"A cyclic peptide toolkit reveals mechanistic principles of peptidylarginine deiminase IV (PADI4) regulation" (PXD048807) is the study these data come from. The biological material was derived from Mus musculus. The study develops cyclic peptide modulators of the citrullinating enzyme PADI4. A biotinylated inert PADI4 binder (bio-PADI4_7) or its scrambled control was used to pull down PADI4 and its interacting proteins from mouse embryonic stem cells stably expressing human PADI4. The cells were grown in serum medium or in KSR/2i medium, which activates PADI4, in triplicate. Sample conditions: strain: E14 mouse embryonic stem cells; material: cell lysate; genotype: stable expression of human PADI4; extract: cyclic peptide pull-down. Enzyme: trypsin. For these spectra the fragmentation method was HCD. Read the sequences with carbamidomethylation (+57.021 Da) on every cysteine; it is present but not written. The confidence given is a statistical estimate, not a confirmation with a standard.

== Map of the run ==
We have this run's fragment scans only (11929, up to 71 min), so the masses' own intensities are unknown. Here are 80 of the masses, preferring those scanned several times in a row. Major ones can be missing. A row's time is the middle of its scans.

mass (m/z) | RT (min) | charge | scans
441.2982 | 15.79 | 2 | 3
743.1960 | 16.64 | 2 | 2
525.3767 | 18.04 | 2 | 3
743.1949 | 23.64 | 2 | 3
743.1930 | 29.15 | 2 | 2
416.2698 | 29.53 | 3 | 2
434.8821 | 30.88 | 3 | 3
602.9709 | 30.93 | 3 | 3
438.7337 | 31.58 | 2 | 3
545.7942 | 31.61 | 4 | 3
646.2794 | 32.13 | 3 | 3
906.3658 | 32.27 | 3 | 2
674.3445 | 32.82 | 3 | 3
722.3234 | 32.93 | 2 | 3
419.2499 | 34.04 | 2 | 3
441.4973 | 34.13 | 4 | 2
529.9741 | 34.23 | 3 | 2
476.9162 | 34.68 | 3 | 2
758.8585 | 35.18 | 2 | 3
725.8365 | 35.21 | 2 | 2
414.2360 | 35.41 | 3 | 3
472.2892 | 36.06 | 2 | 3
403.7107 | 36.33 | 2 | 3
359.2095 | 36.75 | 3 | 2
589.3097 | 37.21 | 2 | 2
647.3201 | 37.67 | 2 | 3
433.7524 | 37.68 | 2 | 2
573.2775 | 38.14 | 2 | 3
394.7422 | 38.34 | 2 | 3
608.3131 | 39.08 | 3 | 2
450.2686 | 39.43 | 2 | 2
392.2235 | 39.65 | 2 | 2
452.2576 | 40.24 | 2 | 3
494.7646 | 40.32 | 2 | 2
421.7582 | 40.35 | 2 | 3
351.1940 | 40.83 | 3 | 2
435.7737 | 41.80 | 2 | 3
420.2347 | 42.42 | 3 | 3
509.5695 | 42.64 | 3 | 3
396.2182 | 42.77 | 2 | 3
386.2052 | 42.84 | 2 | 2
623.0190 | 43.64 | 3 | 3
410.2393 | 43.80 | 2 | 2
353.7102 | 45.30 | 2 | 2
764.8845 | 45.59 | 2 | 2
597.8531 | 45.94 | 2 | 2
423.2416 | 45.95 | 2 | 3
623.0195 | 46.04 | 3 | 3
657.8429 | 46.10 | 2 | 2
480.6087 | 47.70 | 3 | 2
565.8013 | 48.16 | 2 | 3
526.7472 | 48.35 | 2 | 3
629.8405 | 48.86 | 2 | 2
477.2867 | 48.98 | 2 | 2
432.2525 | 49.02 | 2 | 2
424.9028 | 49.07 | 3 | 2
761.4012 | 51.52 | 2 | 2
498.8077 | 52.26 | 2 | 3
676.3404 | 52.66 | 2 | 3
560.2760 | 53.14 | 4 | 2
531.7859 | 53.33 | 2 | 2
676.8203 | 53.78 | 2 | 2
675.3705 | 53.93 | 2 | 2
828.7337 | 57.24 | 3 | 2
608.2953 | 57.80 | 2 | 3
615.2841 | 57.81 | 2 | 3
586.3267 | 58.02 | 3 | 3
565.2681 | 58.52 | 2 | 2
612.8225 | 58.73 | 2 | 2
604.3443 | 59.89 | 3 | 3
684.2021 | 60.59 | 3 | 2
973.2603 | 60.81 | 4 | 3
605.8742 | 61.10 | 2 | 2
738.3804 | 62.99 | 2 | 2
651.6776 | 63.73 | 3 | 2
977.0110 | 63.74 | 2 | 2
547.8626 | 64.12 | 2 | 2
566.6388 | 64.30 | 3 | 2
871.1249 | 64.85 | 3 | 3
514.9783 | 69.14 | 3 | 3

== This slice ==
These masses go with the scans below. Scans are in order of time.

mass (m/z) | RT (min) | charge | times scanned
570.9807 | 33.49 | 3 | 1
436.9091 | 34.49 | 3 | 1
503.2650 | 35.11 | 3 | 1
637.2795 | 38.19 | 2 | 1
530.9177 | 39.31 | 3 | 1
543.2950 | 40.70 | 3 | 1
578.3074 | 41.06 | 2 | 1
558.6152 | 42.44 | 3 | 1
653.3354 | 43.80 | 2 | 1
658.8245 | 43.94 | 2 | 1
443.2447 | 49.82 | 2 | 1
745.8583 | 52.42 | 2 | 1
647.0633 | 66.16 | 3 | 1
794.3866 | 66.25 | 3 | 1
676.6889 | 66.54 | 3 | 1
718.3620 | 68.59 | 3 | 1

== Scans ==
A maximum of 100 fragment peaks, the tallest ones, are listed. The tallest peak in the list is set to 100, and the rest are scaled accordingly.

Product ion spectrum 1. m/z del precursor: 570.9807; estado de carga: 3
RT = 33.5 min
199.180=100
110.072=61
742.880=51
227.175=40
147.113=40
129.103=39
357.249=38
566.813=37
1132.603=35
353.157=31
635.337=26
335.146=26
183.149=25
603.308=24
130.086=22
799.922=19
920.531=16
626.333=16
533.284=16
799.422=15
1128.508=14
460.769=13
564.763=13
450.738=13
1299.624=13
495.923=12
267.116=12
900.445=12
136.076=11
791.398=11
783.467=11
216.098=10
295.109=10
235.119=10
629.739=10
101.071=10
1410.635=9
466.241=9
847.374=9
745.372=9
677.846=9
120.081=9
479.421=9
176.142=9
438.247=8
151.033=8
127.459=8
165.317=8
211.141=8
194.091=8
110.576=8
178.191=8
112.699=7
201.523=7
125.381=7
Proposed sequence: ILSQHPN(+0.98)HLQGQPIK [confident]
Fragment annotation: 199.18 [a2], 110.07 [imm H], 742.88 [y13 2+], 227.18 [b2], 147.11 [y1], 129.10 [y1-H2O], 357.25 [y3], 566.81 [y10 2+], 1132.60 [y10], 353.16 [SQH internal], 635.34 [y11 2+], 335.15 [SQH-H2O internal], 130.09 [y1-NH3], 799.92 [y14 2+ iso1], 920.53 [y8], 533.28 [y14 3+], 799.42 [y14 2+], 460.77 [y8 2+], 791.40 [b7], 783.47 [y7], 216.10 [SQ internal], 235.12 [HP internal], 101.07 [imm Q], 466.24 [LSQH internal], 677.85 [b12 2+]

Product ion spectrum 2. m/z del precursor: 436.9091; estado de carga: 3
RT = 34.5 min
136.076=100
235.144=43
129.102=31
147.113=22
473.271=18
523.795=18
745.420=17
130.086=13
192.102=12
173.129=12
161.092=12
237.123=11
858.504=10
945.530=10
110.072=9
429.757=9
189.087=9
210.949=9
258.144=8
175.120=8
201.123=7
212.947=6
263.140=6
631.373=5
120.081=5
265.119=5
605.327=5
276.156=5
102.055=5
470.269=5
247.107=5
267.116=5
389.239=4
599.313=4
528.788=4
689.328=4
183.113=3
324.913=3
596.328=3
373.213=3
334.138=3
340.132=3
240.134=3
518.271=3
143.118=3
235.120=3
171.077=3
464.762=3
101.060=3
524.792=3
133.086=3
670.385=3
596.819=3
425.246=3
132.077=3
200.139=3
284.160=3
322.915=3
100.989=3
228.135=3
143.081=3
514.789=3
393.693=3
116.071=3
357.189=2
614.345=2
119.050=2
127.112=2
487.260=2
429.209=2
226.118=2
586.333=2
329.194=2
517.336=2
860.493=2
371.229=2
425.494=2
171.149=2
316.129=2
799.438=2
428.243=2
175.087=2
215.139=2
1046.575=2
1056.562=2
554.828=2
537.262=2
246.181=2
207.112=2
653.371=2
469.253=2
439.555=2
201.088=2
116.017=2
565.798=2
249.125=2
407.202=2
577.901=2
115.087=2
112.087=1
Proposed sequence: VYTSLNNKLEK [confident]
Fragment annotation: 136.08 [imm Y], 235.14 [a2], 129.10 [y1-H2O], 147.11 [y1], 473.27 [y8 2+], 523.80 [y9 2+], 745.42 [y6], 130.09 [y1-NH3], 173.13 [SL-CO internal], 161.09 [TS-CO internal], 237.12 [YT-CO internal], 858.50 [y7], 945.53 [y8], 429.76 [y7 2+], 189.09 [TS internal], 258.14 [y2-H2O], 201.12 [SL internal], 263.14 [b2], 631.37 [y5], 265.12 [YT internal], 605.33 [y10 2+], 276.16 [y2], 102.06 [imm E], 470.27 [LNNK internal], 247.11 [YT-H2O internal], 389.24 [y3], 183.11 [SL-H2O internal], 596.33 [y10-H2O 2+], 373.21 [y6 2+], 171.08 [TS-H2O internal], 464.76 [y8-NH3 2+], 596.82 [y10-NH3 2+], 200.14 [LN-CO internal], 228.14 [LN internal], 514.79 [y9-H2O 2+], 357.19 [NNK internal], 614.35 [y5-NH3], 429.21 [SLNN internal], 517.34 [y4], 371.23 [y3-H2O], 1046.58 [y9]

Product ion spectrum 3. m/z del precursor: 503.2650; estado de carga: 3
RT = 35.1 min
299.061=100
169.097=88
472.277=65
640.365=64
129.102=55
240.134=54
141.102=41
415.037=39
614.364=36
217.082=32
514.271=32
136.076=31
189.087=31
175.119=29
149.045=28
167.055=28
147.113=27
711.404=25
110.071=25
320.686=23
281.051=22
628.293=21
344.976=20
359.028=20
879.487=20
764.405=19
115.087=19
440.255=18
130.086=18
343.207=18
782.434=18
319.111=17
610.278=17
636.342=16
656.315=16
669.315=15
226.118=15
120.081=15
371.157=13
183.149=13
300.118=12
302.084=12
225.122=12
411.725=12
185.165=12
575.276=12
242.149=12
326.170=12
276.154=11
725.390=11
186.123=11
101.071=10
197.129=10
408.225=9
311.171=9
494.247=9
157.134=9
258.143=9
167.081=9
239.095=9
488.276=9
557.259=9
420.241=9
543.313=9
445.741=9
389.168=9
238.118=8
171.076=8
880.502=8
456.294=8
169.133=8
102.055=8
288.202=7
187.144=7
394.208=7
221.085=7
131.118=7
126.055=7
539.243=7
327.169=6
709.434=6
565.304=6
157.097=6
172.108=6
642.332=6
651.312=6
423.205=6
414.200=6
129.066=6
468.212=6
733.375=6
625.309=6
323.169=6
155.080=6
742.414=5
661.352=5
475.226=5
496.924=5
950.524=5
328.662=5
Proposed sequence: APTGSTPGPQGTLPAR [fairly confident]
Fragment annotation: 169.10 [b2], 141.10 [a2], 614.36 [y6], 175.12 [y1], 343.21 [y3], 669.32 [b8], 411.73 [y8-NH3 2+], 242.15 [a3], 725.39 [y7-NH3], 101.07 [imm Q], 488.28 [y10-H2O 2+], 420.24 [y8 2+], 456.29 [y4], 327.17 [b4], 172.11 [y3 2+], 651.31 [b8-H2O], 414.20 [b5], 742.41 [y7], 661.35 [y14-H2O 2+]
Likely also present: SETAPAAPAAPAPVEK (3+, m/z 502.93): 147.11 [y1], 217.08 [b2], 276.15 [y2], 389.17 [b4], 472.28 [y4], 543.31 [y5], 557.26 [b6], 628.29 [b7], 640.37 [y6], 711.40 [y7], 879.49 [y9], 950.52 [y10]

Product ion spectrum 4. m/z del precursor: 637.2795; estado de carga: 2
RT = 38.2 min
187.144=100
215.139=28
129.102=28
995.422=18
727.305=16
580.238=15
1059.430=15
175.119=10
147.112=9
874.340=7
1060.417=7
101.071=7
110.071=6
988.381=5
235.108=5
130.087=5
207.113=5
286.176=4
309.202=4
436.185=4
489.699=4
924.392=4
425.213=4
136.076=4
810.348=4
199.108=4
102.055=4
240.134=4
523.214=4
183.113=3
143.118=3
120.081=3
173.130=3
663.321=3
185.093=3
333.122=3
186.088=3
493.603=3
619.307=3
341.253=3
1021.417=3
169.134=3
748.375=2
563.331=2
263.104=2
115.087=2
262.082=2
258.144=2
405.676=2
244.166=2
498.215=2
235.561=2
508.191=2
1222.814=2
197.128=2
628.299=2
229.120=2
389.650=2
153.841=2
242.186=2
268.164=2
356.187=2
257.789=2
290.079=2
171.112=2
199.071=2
Proposed sequence: TIANM(+15.99)FGSCEK [confident]
Fragment annotation: 187.14 [a2], 215.14 [b2], 129.10 [y1-H2O], 995.42 [y9-CH4SO], 727.31 [y6], 580.24 [y5], 1059.43 [y9], 147.11 [y1], 874.34 [y7], 988.38 [y8], 130.09 [y1-NH3], 286.18 [b3], 436.19 [y3], 924.39 [y8-CH4SO], 810.35 [y7-CH4SO], 102.06 [imm E], 523.21 [y4], 120.08 [imm F], 333.12 [ANM(+15.99) internal], 186.09 [AN internal], 262.08 [NM(+15.99) internal], 258.14 [y2-H2O], 197.13 [b2-H2O], 268.16 [b3-H2O], 290.08 [CE internal]

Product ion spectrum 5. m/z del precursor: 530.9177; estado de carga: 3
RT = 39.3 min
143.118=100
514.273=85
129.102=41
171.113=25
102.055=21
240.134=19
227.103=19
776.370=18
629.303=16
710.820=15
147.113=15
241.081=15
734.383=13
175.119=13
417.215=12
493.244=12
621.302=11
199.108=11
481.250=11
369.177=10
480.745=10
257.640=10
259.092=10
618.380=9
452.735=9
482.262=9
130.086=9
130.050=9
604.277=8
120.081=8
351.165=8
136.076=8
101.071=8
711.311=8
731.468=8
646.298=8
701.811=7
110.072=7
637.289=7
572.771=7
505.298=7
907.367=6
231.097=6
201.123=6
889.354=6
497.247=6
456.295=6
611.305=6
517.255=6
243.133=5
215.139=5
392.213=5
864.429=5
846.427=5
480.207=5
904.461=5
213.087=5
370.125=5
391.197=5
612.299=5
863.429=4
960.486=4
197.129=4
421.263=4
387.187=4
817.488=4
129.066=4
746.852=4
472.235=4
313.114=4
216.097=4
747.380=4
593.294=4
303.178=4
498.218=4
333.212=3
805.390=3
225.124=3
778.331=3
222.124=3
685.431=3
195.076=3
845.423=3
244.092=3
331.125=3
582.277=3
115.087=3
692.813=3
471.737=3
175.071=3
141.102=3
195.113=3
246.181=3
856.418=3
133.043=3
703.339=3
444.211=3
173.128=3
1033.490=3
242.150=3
Proposed sequence: GLEEEEKFDPNQR [confident]
Fragment annotation: 143.12 [a2], 514.27 [y4], 171.11 [b2], 102.06 [imm E], 776.37 [y6], 629.30 [y5], 710.82 [y11 2+], 241.08 [EE-H2O internal], 175.12 [y1], 417.22 [y3], 257.64 [y4 2+], 259.09 [EE internal], 452.74 [y7 2+], 120.08 [imm F], 101.07 [imm Q], 646.30 [y10 2+], 701.81 [y11-H2O 2+], 637.29 [y10-H2O 2+], 572.77 [y9-H2O 2+], 231.10 [EE-CO internal], 497.25 [y4-NH3], 517.26 [y8 2+], 243.13 [LE internal], 215.14 [LE-CO internal], 904.46 [y7], 213.09 [DP internal], 391.20 [KFD internal], 303.18 [y2], 225.12 [LE-H2O internal]
Likely also present: EKELEPELQCSVK (3+, m/z 530.27): 147.11 [y1], 246.18 [y2], 333.21 [y3], 387.19 [b3], 493.24 [y4], 621.30 [y5], 734.38 [y6], 863.43 [y7], 960.49 [y8]

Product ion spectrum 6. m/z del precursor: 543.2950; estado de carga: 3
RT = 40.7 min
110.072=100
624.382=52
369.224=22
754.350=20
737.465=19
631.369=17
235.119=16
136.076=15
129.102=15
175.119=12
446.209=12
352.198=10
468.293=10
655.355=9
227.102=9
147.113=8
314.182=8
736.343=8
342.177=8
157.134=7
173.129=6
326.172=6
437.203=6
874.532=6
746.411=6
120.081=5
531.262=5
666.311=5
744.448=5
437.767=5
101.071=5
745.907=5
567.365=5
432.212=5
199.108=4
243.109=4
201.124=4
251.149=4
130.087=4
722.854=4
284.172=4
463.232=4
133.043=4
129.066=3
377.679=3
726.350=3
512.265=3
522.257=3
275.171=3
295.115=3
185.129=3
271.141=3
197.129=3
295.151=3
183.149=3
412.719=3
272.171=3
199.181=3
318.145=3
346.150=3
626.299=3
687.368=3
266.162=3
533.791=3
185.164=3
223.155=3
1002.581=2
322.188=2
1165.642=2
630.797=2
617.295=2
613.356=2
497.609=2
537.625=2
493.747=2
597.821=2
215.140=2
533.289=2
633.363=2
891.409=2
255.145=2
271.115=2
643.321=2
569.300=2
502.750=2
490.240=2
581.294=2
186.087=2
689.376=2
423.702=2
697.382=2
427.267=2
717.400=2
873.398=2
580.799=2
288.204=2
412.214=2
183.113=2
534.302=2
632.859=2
Proposed sequence: HPEVYQHLGVVPPR [confident]
Fragment annotation: 110.07 [imm H], 624.38 [y6], 369.22 [y3], 754.35 [b6], 737.47 [y7], 235.12 [b2], 136.08 [imm Y], 175.12 [y1], 446.21 [b7 2+], 352.20 [y3-NH3], 468.29 [y4], 227.10 [PE internal], 736.34 [b6-H2O], 326.17 [PEV internal], 437.20 [b7-H2O 2+], 874.53 [y8], 746.41 [y13 2+ iso1], 531.26 [b9 2+], 437.77 [y8 2+], 101.07 [imm Q], 745.91 [y13 2+], 567.37 [y5], 199.11 [PE-CO internal], 251.15 [HL internal], 463.23 [b4], 377.68 [b6 2+], 522.26 [b9-H2O 2+], 197.13 [VP internal], 272.17 [y2], 346.15 [b3-H2O], 626.30 [b5], 223.16 [HL-CO internal], 1002.58 [y9], 1165.64 [y10], 617.30 [PEVYQ internal], 497.61 [y13 3+], 493.75 [b8-H2O 2+], 633.36 [y11 2+ iso1], 891.41 [b7], 255.15 [y2-NH3], 502.75 [b8 2+], 697.38 [y12 2+], 873.40 [b7-H2O], 580.80 [b10 2+], 632.86 [y11 2+]

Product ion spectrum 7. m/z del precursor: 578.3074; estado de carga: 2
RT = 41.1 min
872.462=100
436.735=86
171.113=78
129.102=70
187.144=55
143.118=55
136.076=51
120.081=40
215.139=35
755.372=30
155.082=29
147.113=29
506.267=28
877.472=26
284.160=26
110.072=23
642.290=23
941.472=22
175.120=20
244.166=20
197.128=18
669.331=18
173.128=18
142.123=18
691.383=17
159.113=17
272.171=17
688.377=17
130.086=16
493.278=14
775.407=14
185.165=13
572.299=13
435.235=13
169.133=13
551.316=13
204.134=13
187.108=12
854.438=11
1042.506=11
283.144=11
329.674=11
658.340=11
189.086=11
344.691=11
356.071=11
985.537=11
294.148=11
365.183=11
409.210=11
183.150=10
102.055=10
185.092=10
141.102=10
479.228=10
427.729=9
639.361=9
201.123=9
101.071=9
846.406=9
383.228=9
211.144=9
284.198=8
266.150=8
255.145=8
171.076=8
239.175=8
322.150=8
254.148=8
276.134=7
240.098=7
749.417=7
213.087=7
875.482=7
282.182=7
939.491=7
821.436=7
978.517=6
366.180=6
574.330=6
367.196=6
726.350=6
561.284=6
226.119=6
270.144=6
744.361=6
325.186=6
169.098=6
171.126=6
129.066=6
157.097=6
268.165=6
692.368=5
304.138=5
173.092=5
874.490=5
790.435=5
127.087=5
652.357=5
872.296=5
Proposed sequence: ITSVLYNAM(+15.99)K [confident]
Fragment annotation: 129.10 [y1-H2O], 187.14 [a2], 136.08 [imm Y], 215.14 [b2], 755.37 [y6], 147.11 [y1], 877.47 [y8-CH4SO], 284.16 [b3-H2O], 642.29 [y5], 941.47 [y8], 197.13 [b2-H2O], 130.09 [y1-NH3], 854.44 [y7], 1042.51 [y9], 294.15 [y2], 365.18 [y3], 479.23 [y4], 427.73 [y7 2+], 383.23 [b4-H2O], 978.52 [y9-CH4SO]

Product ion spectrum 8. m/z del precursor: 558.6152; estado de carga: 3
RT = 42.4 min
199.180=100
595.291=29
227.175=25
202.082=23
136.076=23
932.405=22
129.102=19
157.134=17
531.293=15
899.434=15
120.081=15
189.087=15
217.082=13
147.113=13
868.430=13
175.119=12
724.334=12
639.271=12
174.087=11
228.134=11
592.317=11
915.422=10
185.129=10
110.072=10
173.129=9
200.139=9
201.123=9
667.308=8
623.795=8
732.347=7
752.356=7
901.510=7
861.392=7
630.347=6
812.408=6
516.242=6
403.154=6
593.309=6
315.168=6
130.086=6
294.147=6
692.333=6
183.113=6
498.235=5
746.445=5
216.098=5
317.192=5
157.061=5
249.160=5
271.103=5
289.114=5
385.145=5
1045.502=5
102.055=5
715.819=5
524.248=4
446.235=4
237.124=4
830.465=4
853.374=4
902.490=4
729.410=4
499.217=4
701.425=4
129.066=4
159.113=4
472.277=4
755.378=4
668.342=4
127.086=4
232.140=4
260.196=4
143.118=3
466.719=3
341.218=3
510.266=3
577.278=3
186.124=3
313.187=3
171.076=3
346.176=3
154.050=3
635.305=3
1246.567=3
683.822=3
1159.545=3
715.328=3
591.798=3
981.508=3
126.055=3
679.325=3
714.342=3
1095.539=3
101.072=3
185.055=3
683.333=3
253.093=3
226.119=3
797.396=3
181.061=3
Proposed sequence: LLNSSNIAEHPGFM(+15.99)K [confident]
Fragment annotation: 199.18 [a2], 595.29 [y5], 227.18 [b2], 129.10 [y1-H2O], 531.29 [y5-CH4SO], 120.08 [imm F], 147.11 [y1], 868.43 [y8-CH4SO], 724.33 [y13 2+], 110.07 [imm H], 667.31 [y12 2+], 623.80 [y11 2+], 732.35 [y6], 861.39 [y7], 403.15 [NSSN internal], 315.17 [LNS internal], 130.09 [y1-NH3], 294.15 [y2], 692.33 [y13-CH4SO 2+], 498.24 [y4], 271.10 [NSS-H2O internal], 289.11 [NSS internal], 1045.50 [y9], 102.06 [imm E], 715.82 [y13-NH3 2+], 466.72 [y8 2+], 341.22 [b3], 1246.57 [y11], 1159.55 [y10], 715.33 [y6-NH3], 591.80 [y11-CH4SO 2+], 981.51 [y9-CH4SO], 797.40 [y7-CH4SO]
Likely also present: VTYIDYEGR (2+, m/z 558.27): 175.12 [y1], 201.12 [b2], 232.14 [y2], 524.25 [y4], 639.27 [y5], 752.36 [y6], 915.42 [y7]

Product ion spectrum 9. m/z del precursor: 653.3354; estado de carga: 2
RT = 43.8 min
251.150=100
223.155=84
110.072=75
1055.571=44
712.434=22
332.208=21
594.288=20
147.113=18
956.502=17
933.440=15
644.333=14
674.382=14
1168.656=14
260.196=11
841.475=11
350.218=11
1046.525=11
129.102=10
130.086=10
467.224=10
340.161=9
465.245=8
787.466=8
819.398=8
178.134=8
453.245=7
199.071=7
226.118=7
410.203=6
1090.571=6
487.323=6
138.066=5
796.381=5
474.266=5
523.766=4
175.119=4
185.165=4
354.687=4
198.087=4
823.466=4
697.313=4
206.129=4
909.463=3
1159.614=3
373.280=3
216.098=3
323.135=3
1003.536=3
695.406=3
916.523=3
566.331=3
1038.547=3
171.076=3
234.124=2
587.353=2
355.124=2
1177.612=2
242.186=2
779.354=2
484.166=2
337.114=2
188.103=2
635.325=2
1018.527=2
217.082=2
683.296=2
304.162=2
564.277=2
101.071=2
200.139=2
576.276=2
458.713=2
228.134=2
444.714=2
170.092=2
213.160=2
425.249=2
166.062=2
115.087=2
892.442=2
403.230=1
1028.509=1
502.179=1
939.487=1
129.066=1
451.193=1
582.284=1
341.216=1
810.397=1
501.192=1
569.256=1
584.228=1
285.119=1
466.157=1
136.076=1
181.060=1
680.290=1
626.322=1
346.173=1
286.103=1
Proposed sequence: QSSSEISLAVER [fairly confident]
Fragment annotation: 644.33 [prec-H2O 2+], 674.38 [y6], 787.47 [y7], 199.07 [b2-NH3], 1090.57 [y10], 474.27 [y4], 175.12 [y1], 198.09 [b2-H2O], 216.10 [b2], 1003.54 [y9], 587.35 [y5], 1177.61 [y11], 188.10 [a2], 304.16 [y2], 101.07 [a1], 403.23 [y3], 502.18 [b5-NH3], 501.19 [b5-H2O], 285.12 [b3-H2O], 286.10 [b3-NH3]
Likely also present: HLVDEPQNLIK (2+, m/z 653.36): 147.11 [y1], 251.15 [b2], 260.20 [y2], 350.22 [b3], 373.28 [y3], 465.25 [b4], 487.32 [y4], 594.29 [b5], 712.43 [y6], 819.40 [b7], 841.48 [y7], 933.44 [b8], 956.50 [y8], 1046.53 [b9], 1055.57 [y9], 1159.61 [b10], 1168.66 [y10]

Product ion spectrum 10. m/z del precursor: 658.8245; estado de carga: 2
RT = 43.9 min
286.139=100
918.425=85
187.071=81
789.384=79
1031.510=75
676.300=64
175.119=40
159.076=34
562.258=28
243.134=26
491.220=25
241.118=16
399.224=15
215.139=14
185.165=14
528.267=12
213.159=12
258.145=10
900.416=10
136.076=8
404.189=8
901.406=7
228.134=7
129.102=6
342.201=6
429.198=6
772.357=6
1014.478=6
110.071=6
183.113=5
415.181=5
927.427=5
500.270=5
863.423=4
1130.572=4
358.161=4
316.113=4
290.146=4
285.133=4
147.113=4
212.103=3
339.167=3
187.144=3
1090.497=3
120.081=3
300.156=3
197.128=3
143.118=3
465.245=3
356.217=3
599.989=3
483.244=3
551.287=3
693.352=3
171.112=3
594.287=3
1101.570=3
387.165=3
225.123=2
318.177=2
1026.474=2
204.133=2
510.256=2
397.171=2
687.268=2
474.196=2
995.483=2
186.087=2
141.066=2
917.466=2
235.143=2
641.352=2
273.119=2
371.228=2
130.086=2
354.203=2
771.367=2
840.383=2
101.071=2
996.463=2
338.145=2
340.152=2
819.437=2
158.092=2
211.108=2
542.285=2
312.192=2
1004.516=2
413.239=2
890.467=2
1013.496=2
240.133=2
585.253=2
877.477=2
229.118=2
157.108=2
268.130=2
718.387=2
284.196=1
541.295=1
Proposed sequence: DAVLELNASNDR [confident]
Fragment annotation: 286.14 [b3], 918.43 [y8], 187.07 [b2], 789.38 [y7], 1031.51 [y9], 676.30 [y6], 175.12 [y1], 159.08 [a2], 562.26 [y5], 243.13 [LE internal], 491.22 [y4], 399.22 [b4], 215.14 [LE-CO internal], 185.17 [VL-CO internal], 528.27 [b5], 213.16 [VL internal], 258.15 [a3], 900.42 [y8-H2O], 404.19 [y3], 901.41 [y8-NH3], 228.13 [LN internal], 342.20 [VLE internal], 772.36 [y7-NH3], 1014.48 [y9-NH3], 500.27 [a5], 1130.57 [y10], 290.15 [y2], 143.12 [AV-CO internal], 356.22 [LEL internal], 171.11 [AV internal], 387.17 [y3-NH3], 225.12 [LE-H2O internal], 510.26 [b5-H2O], 474.20 [y4-NH3], 186.09 [NA internal], 641.35 [b6], 273.12 [y2-NH3], 371.23 [a4], 771.37 [y7-H2O], 158.09 [y1-NH3], 413.24 [AVLE internal], 1013.50 [y9-H2O], 157.11 [y1-H2O], 268.13 [b3-H2O], 284.20 [AVL internal]

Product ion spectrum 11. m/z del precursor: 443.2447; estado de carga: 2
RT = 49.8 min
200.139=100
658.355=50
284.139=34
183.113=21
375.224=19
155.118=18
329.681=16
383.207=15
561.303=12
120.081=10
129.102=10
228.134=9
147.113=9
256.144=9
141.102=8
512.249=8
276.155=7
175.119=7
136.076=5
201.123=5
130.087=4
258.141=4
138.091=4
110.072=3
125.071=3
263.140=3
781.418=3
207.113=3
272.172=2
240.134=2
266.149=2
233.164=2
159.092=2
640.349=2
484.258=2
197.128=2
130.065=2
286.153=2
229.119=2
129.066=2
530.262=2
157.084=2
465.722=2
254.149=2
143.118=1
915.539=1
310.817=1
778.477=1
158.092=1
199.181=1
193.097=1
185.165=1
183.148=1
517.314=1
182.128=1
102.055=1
Proposed sequence: NLPWVEK [confident]
Fragment annotation: 200.14 [a2], 658.36 [y5], 284.14 [PW internal], 375.22 [y3], 329.68 [y5 2+], 383.21 [PWV internal], 561.30 [y4], 129.10 [y1-H2O], 228.13 [b2], 147.11 [y1], 256.14 [PW-CO internal], 512.25 [PWVE internal], 276.16 [y2], 201.12 [VE-CO internal], 130.09 [y1-NH3], 159.09 [imm W], 640.35 [y5-H2O], 286.15 [WV internal], 229.12 [VE internal], 102.06 [imm E]

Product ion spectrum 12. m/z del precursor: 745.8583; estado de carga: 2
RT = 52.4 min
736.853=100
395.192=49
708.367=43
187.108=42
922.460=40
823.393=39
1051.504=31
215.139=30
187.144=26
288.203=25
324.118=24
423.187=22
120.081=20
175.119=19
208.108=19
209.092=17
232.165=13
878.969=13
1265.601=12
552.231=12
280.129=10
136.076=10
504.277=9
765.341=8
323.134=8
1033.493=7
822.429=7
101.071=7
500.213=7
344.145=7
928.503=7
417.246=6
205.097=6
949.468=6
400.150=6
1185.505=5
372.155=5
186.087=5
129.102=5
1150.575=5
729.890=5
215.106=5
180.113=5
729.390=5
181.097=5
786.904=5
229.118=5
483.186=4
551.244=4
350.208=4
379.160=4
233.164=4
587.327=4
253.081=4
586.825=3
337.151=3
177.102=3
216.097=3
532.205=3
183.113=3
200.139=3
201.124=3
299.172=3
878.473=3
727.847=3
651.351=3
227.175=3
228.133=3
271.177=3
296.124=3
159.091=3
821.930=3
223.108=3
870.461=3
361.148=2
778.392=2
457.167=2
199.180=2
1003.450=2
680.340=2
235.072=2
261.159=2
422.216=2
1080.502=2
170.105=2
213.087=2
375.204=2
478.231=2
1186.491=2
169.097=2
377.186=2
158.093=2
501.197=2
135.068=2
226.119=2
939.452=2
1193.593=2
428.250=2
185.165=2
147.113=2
Proposed sequence: QPDVEVDGFSELR [confident]
Fragment annotation: 736.85 [prec-H2O 2+], 708.37 [y6], 922.46 [y8], 823.39 [y7], 1051.50 [y9], 288.20 [y2], 324.12 [b3-NH3], 423.19 [b4-NH3], 120.08 [imm F], 175.12 [y1], 208.11 [b2-H2O], 209.09 [b2-NH3], 1265.60 [y11], 552.23 [b5-NH3], 504.28 [y4], 765.34 [b7-H2O], 323.13 [b3-H2O], 1033.49 [y9-H2O], 101.07 [a1], 344.15 [DVE internal], 417.25 [y3], 205.10 [GF internal], 1185.51 [b11-H2O], 1150.58 [y10], 229.12 [VE internal], 551.24 [b5-H2O], 177.10 [GF-CO internal], 201.12 [VE-CO internal], 651.35 [y5], 271.18 [y2-NH3], 213.09 [PD internal], 1186.49 [b11-NH3], 158.09 [y1-NH3], 226.12 [b2]

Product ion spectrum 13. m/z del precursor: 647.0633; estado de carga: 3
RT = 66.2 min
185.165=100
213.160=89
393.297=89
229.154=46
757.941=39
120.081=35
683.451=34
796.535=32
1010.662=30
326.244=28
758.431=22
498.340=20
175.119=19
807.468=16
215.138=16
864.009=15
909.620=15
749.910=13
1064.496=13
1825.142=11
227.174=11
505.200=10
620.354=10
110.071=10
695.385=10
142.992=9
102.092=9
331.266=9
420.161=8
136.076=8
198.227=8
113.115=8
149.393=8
Proposed sequence: VLLVGADNFTLLGKPLLR [confident]
Fragment annotation: 185.17 [a2], 213.16 [b2], 757.94 [y14 2+], 120.08 [imm F], 683.45 [y6], 796.54 [y7], 1010.66 [y9], 326.24 [b3], 498.34 [y4], 175.12 [y1], 807.47 [y15 2+], 215.14 [TL internal], 864.01 [y16 2+], 909.62 [y8], 227.17 [LL internal]

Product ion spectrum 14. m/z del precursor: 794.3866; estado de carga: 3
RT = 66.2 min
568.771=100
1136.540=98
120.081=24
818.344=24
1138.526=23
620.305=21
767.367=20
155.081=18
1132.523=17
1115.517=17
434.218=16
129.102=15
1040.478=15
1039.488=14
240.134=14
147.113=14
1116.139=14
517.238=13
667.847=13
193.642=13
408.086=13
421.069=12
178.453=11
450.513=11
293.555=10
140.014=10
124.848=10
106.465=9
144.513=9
Proposed sequence: GSLSSCLQEGLIPGSQFWDATK [fairly confident]
Fragment annotation: 568.77 [y10 2+], 1136.54 [y10], 120.08 [imm F], 620.31 [y5], 767.37 [y6], 155.08 [PG internal], 1132.52 [b11], 1115.52 [b11-NH3], 434.22 [y4], 129.10 [y1-H2O], 1039.49 [y9], 240.13 [b3-H2O], 147.11 [y1], 517.24 [PGSQF internal]

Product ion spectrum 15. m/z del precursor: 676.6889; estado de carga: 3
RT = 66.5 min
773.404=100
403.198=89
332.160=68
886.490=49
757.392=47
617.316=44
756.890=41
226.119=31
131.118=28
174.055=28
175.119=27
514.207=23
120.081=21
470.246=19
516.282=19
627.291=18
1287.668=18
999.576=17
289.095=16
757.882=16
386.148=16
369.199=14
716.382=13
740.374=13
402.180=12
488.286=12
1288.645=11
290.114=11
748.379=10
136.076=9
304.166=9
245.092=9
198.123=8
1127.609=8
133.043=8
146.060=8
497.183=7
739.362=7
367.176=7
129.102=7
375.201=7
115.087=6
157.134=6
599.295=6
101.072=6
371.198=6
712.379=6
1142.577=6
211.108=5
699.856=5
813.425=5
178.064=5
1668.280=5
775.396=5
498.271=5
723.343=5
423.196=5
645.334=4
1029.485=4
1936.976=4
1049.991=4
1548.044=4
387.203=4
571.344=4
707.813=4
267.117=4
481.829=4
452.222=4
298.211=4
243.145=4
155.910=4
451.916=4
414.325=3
Proposed sequence: LW(+31.99)ALPQCQLLGVFTGHR [fairly confident]
Fragment annotation: 773.40 [y7], 403.20 [b3], 332.16 [b2], 886.49 [y8], 757.39 [y13 2+ iso1], 617.32 [y5], 756.89 [y13 2+], 226.12 [PQ internal], 175.12 [y1], 514.21 [PQCQ internal], 120.08 [imm F], 470.25 [y4], 516.28 [b4], 627.29 [PQCQL internal], 1287.67 [y11], 999.58 [y9], 289.10 [QC internal], 386.15 [PQC internal], 369.20 [y3], 716.38 [y6], 740.37 [PQCQLL internal], 402.18 [CQL internal], 488.29 [a4], 290.11 [W(+31.99)A internal], 748.38 [y13-NH3 2+], 304.17 [a2], 198.12 [PQ-CO internal], 133.04 [imm C(cam)], 375.20 [a3], 101.07 [imm Q], 1142.58 [b9], 699.86 [y12-NH3 2+], 813.43 [y14 2+], 498.27 [b4-H2O], 1029.49 [b8], 387.20 [y7 2+]

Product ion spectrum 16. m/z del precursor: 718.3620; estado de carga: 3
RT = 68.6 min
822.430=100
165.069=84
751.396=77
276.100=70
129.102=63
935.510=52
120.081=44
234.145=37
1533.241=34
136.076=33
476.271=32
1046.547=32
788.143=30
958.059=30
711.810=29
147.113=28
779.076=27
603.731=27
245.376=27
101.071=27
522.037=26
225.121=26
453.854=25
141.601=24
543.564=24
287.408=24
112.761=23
Proposed sequence: M(+15.99)QTDLDKELQLAFQEISK [fairly confident]
Fragment annotation: 822.43 [y7], 751.40 [y6], 276.10 [b2], 129.10 [y1-H2O], 935.51 [y8], 120.08 [imm F], 234.15 [y2], 476.27 [y4], 1046.55 [y9-NH3], 147.11 [y1], 101.07 [imm Q]

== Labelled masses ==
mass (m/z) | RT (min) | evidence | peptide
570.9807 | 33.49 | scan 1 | ILSQHPN(+0.98)HLQGQPIK
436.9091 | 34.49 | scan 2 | VYTSLNNKLEK
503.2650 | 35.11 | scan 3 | APTGSTPGPQGTLPAR
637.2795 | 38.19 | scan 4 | TIANM(+15.99)FGSCEK
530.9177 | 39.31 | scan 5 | GLEEEEKFDPNQR
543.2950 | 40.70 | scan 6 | HPEVYQHLGVVPPR
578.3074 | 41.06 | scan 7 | ITSVLYNAM(+15.99)K
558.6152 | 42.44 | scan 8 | LLNSSNIAEHPGFM(+15.99)K
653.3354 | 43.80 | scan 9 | QSSSEISLAVER
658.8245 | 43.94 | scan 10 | DAVLELNASNDR
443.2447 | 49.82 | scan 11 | NLPWVEK
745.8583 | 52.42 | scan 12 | QPDVEVDGFSELR
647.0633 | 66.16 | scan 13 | VLLVGADNFTLLGKPLLR
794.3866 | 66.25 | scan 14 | GSLSSCLQEGLIPGSQFWDATK
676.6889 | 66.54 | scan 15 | LW(+31.99)ALPQCQLLGVFTGHR
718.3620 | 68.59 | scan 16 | M(+15.99)QTDLDKELQLAFQEISK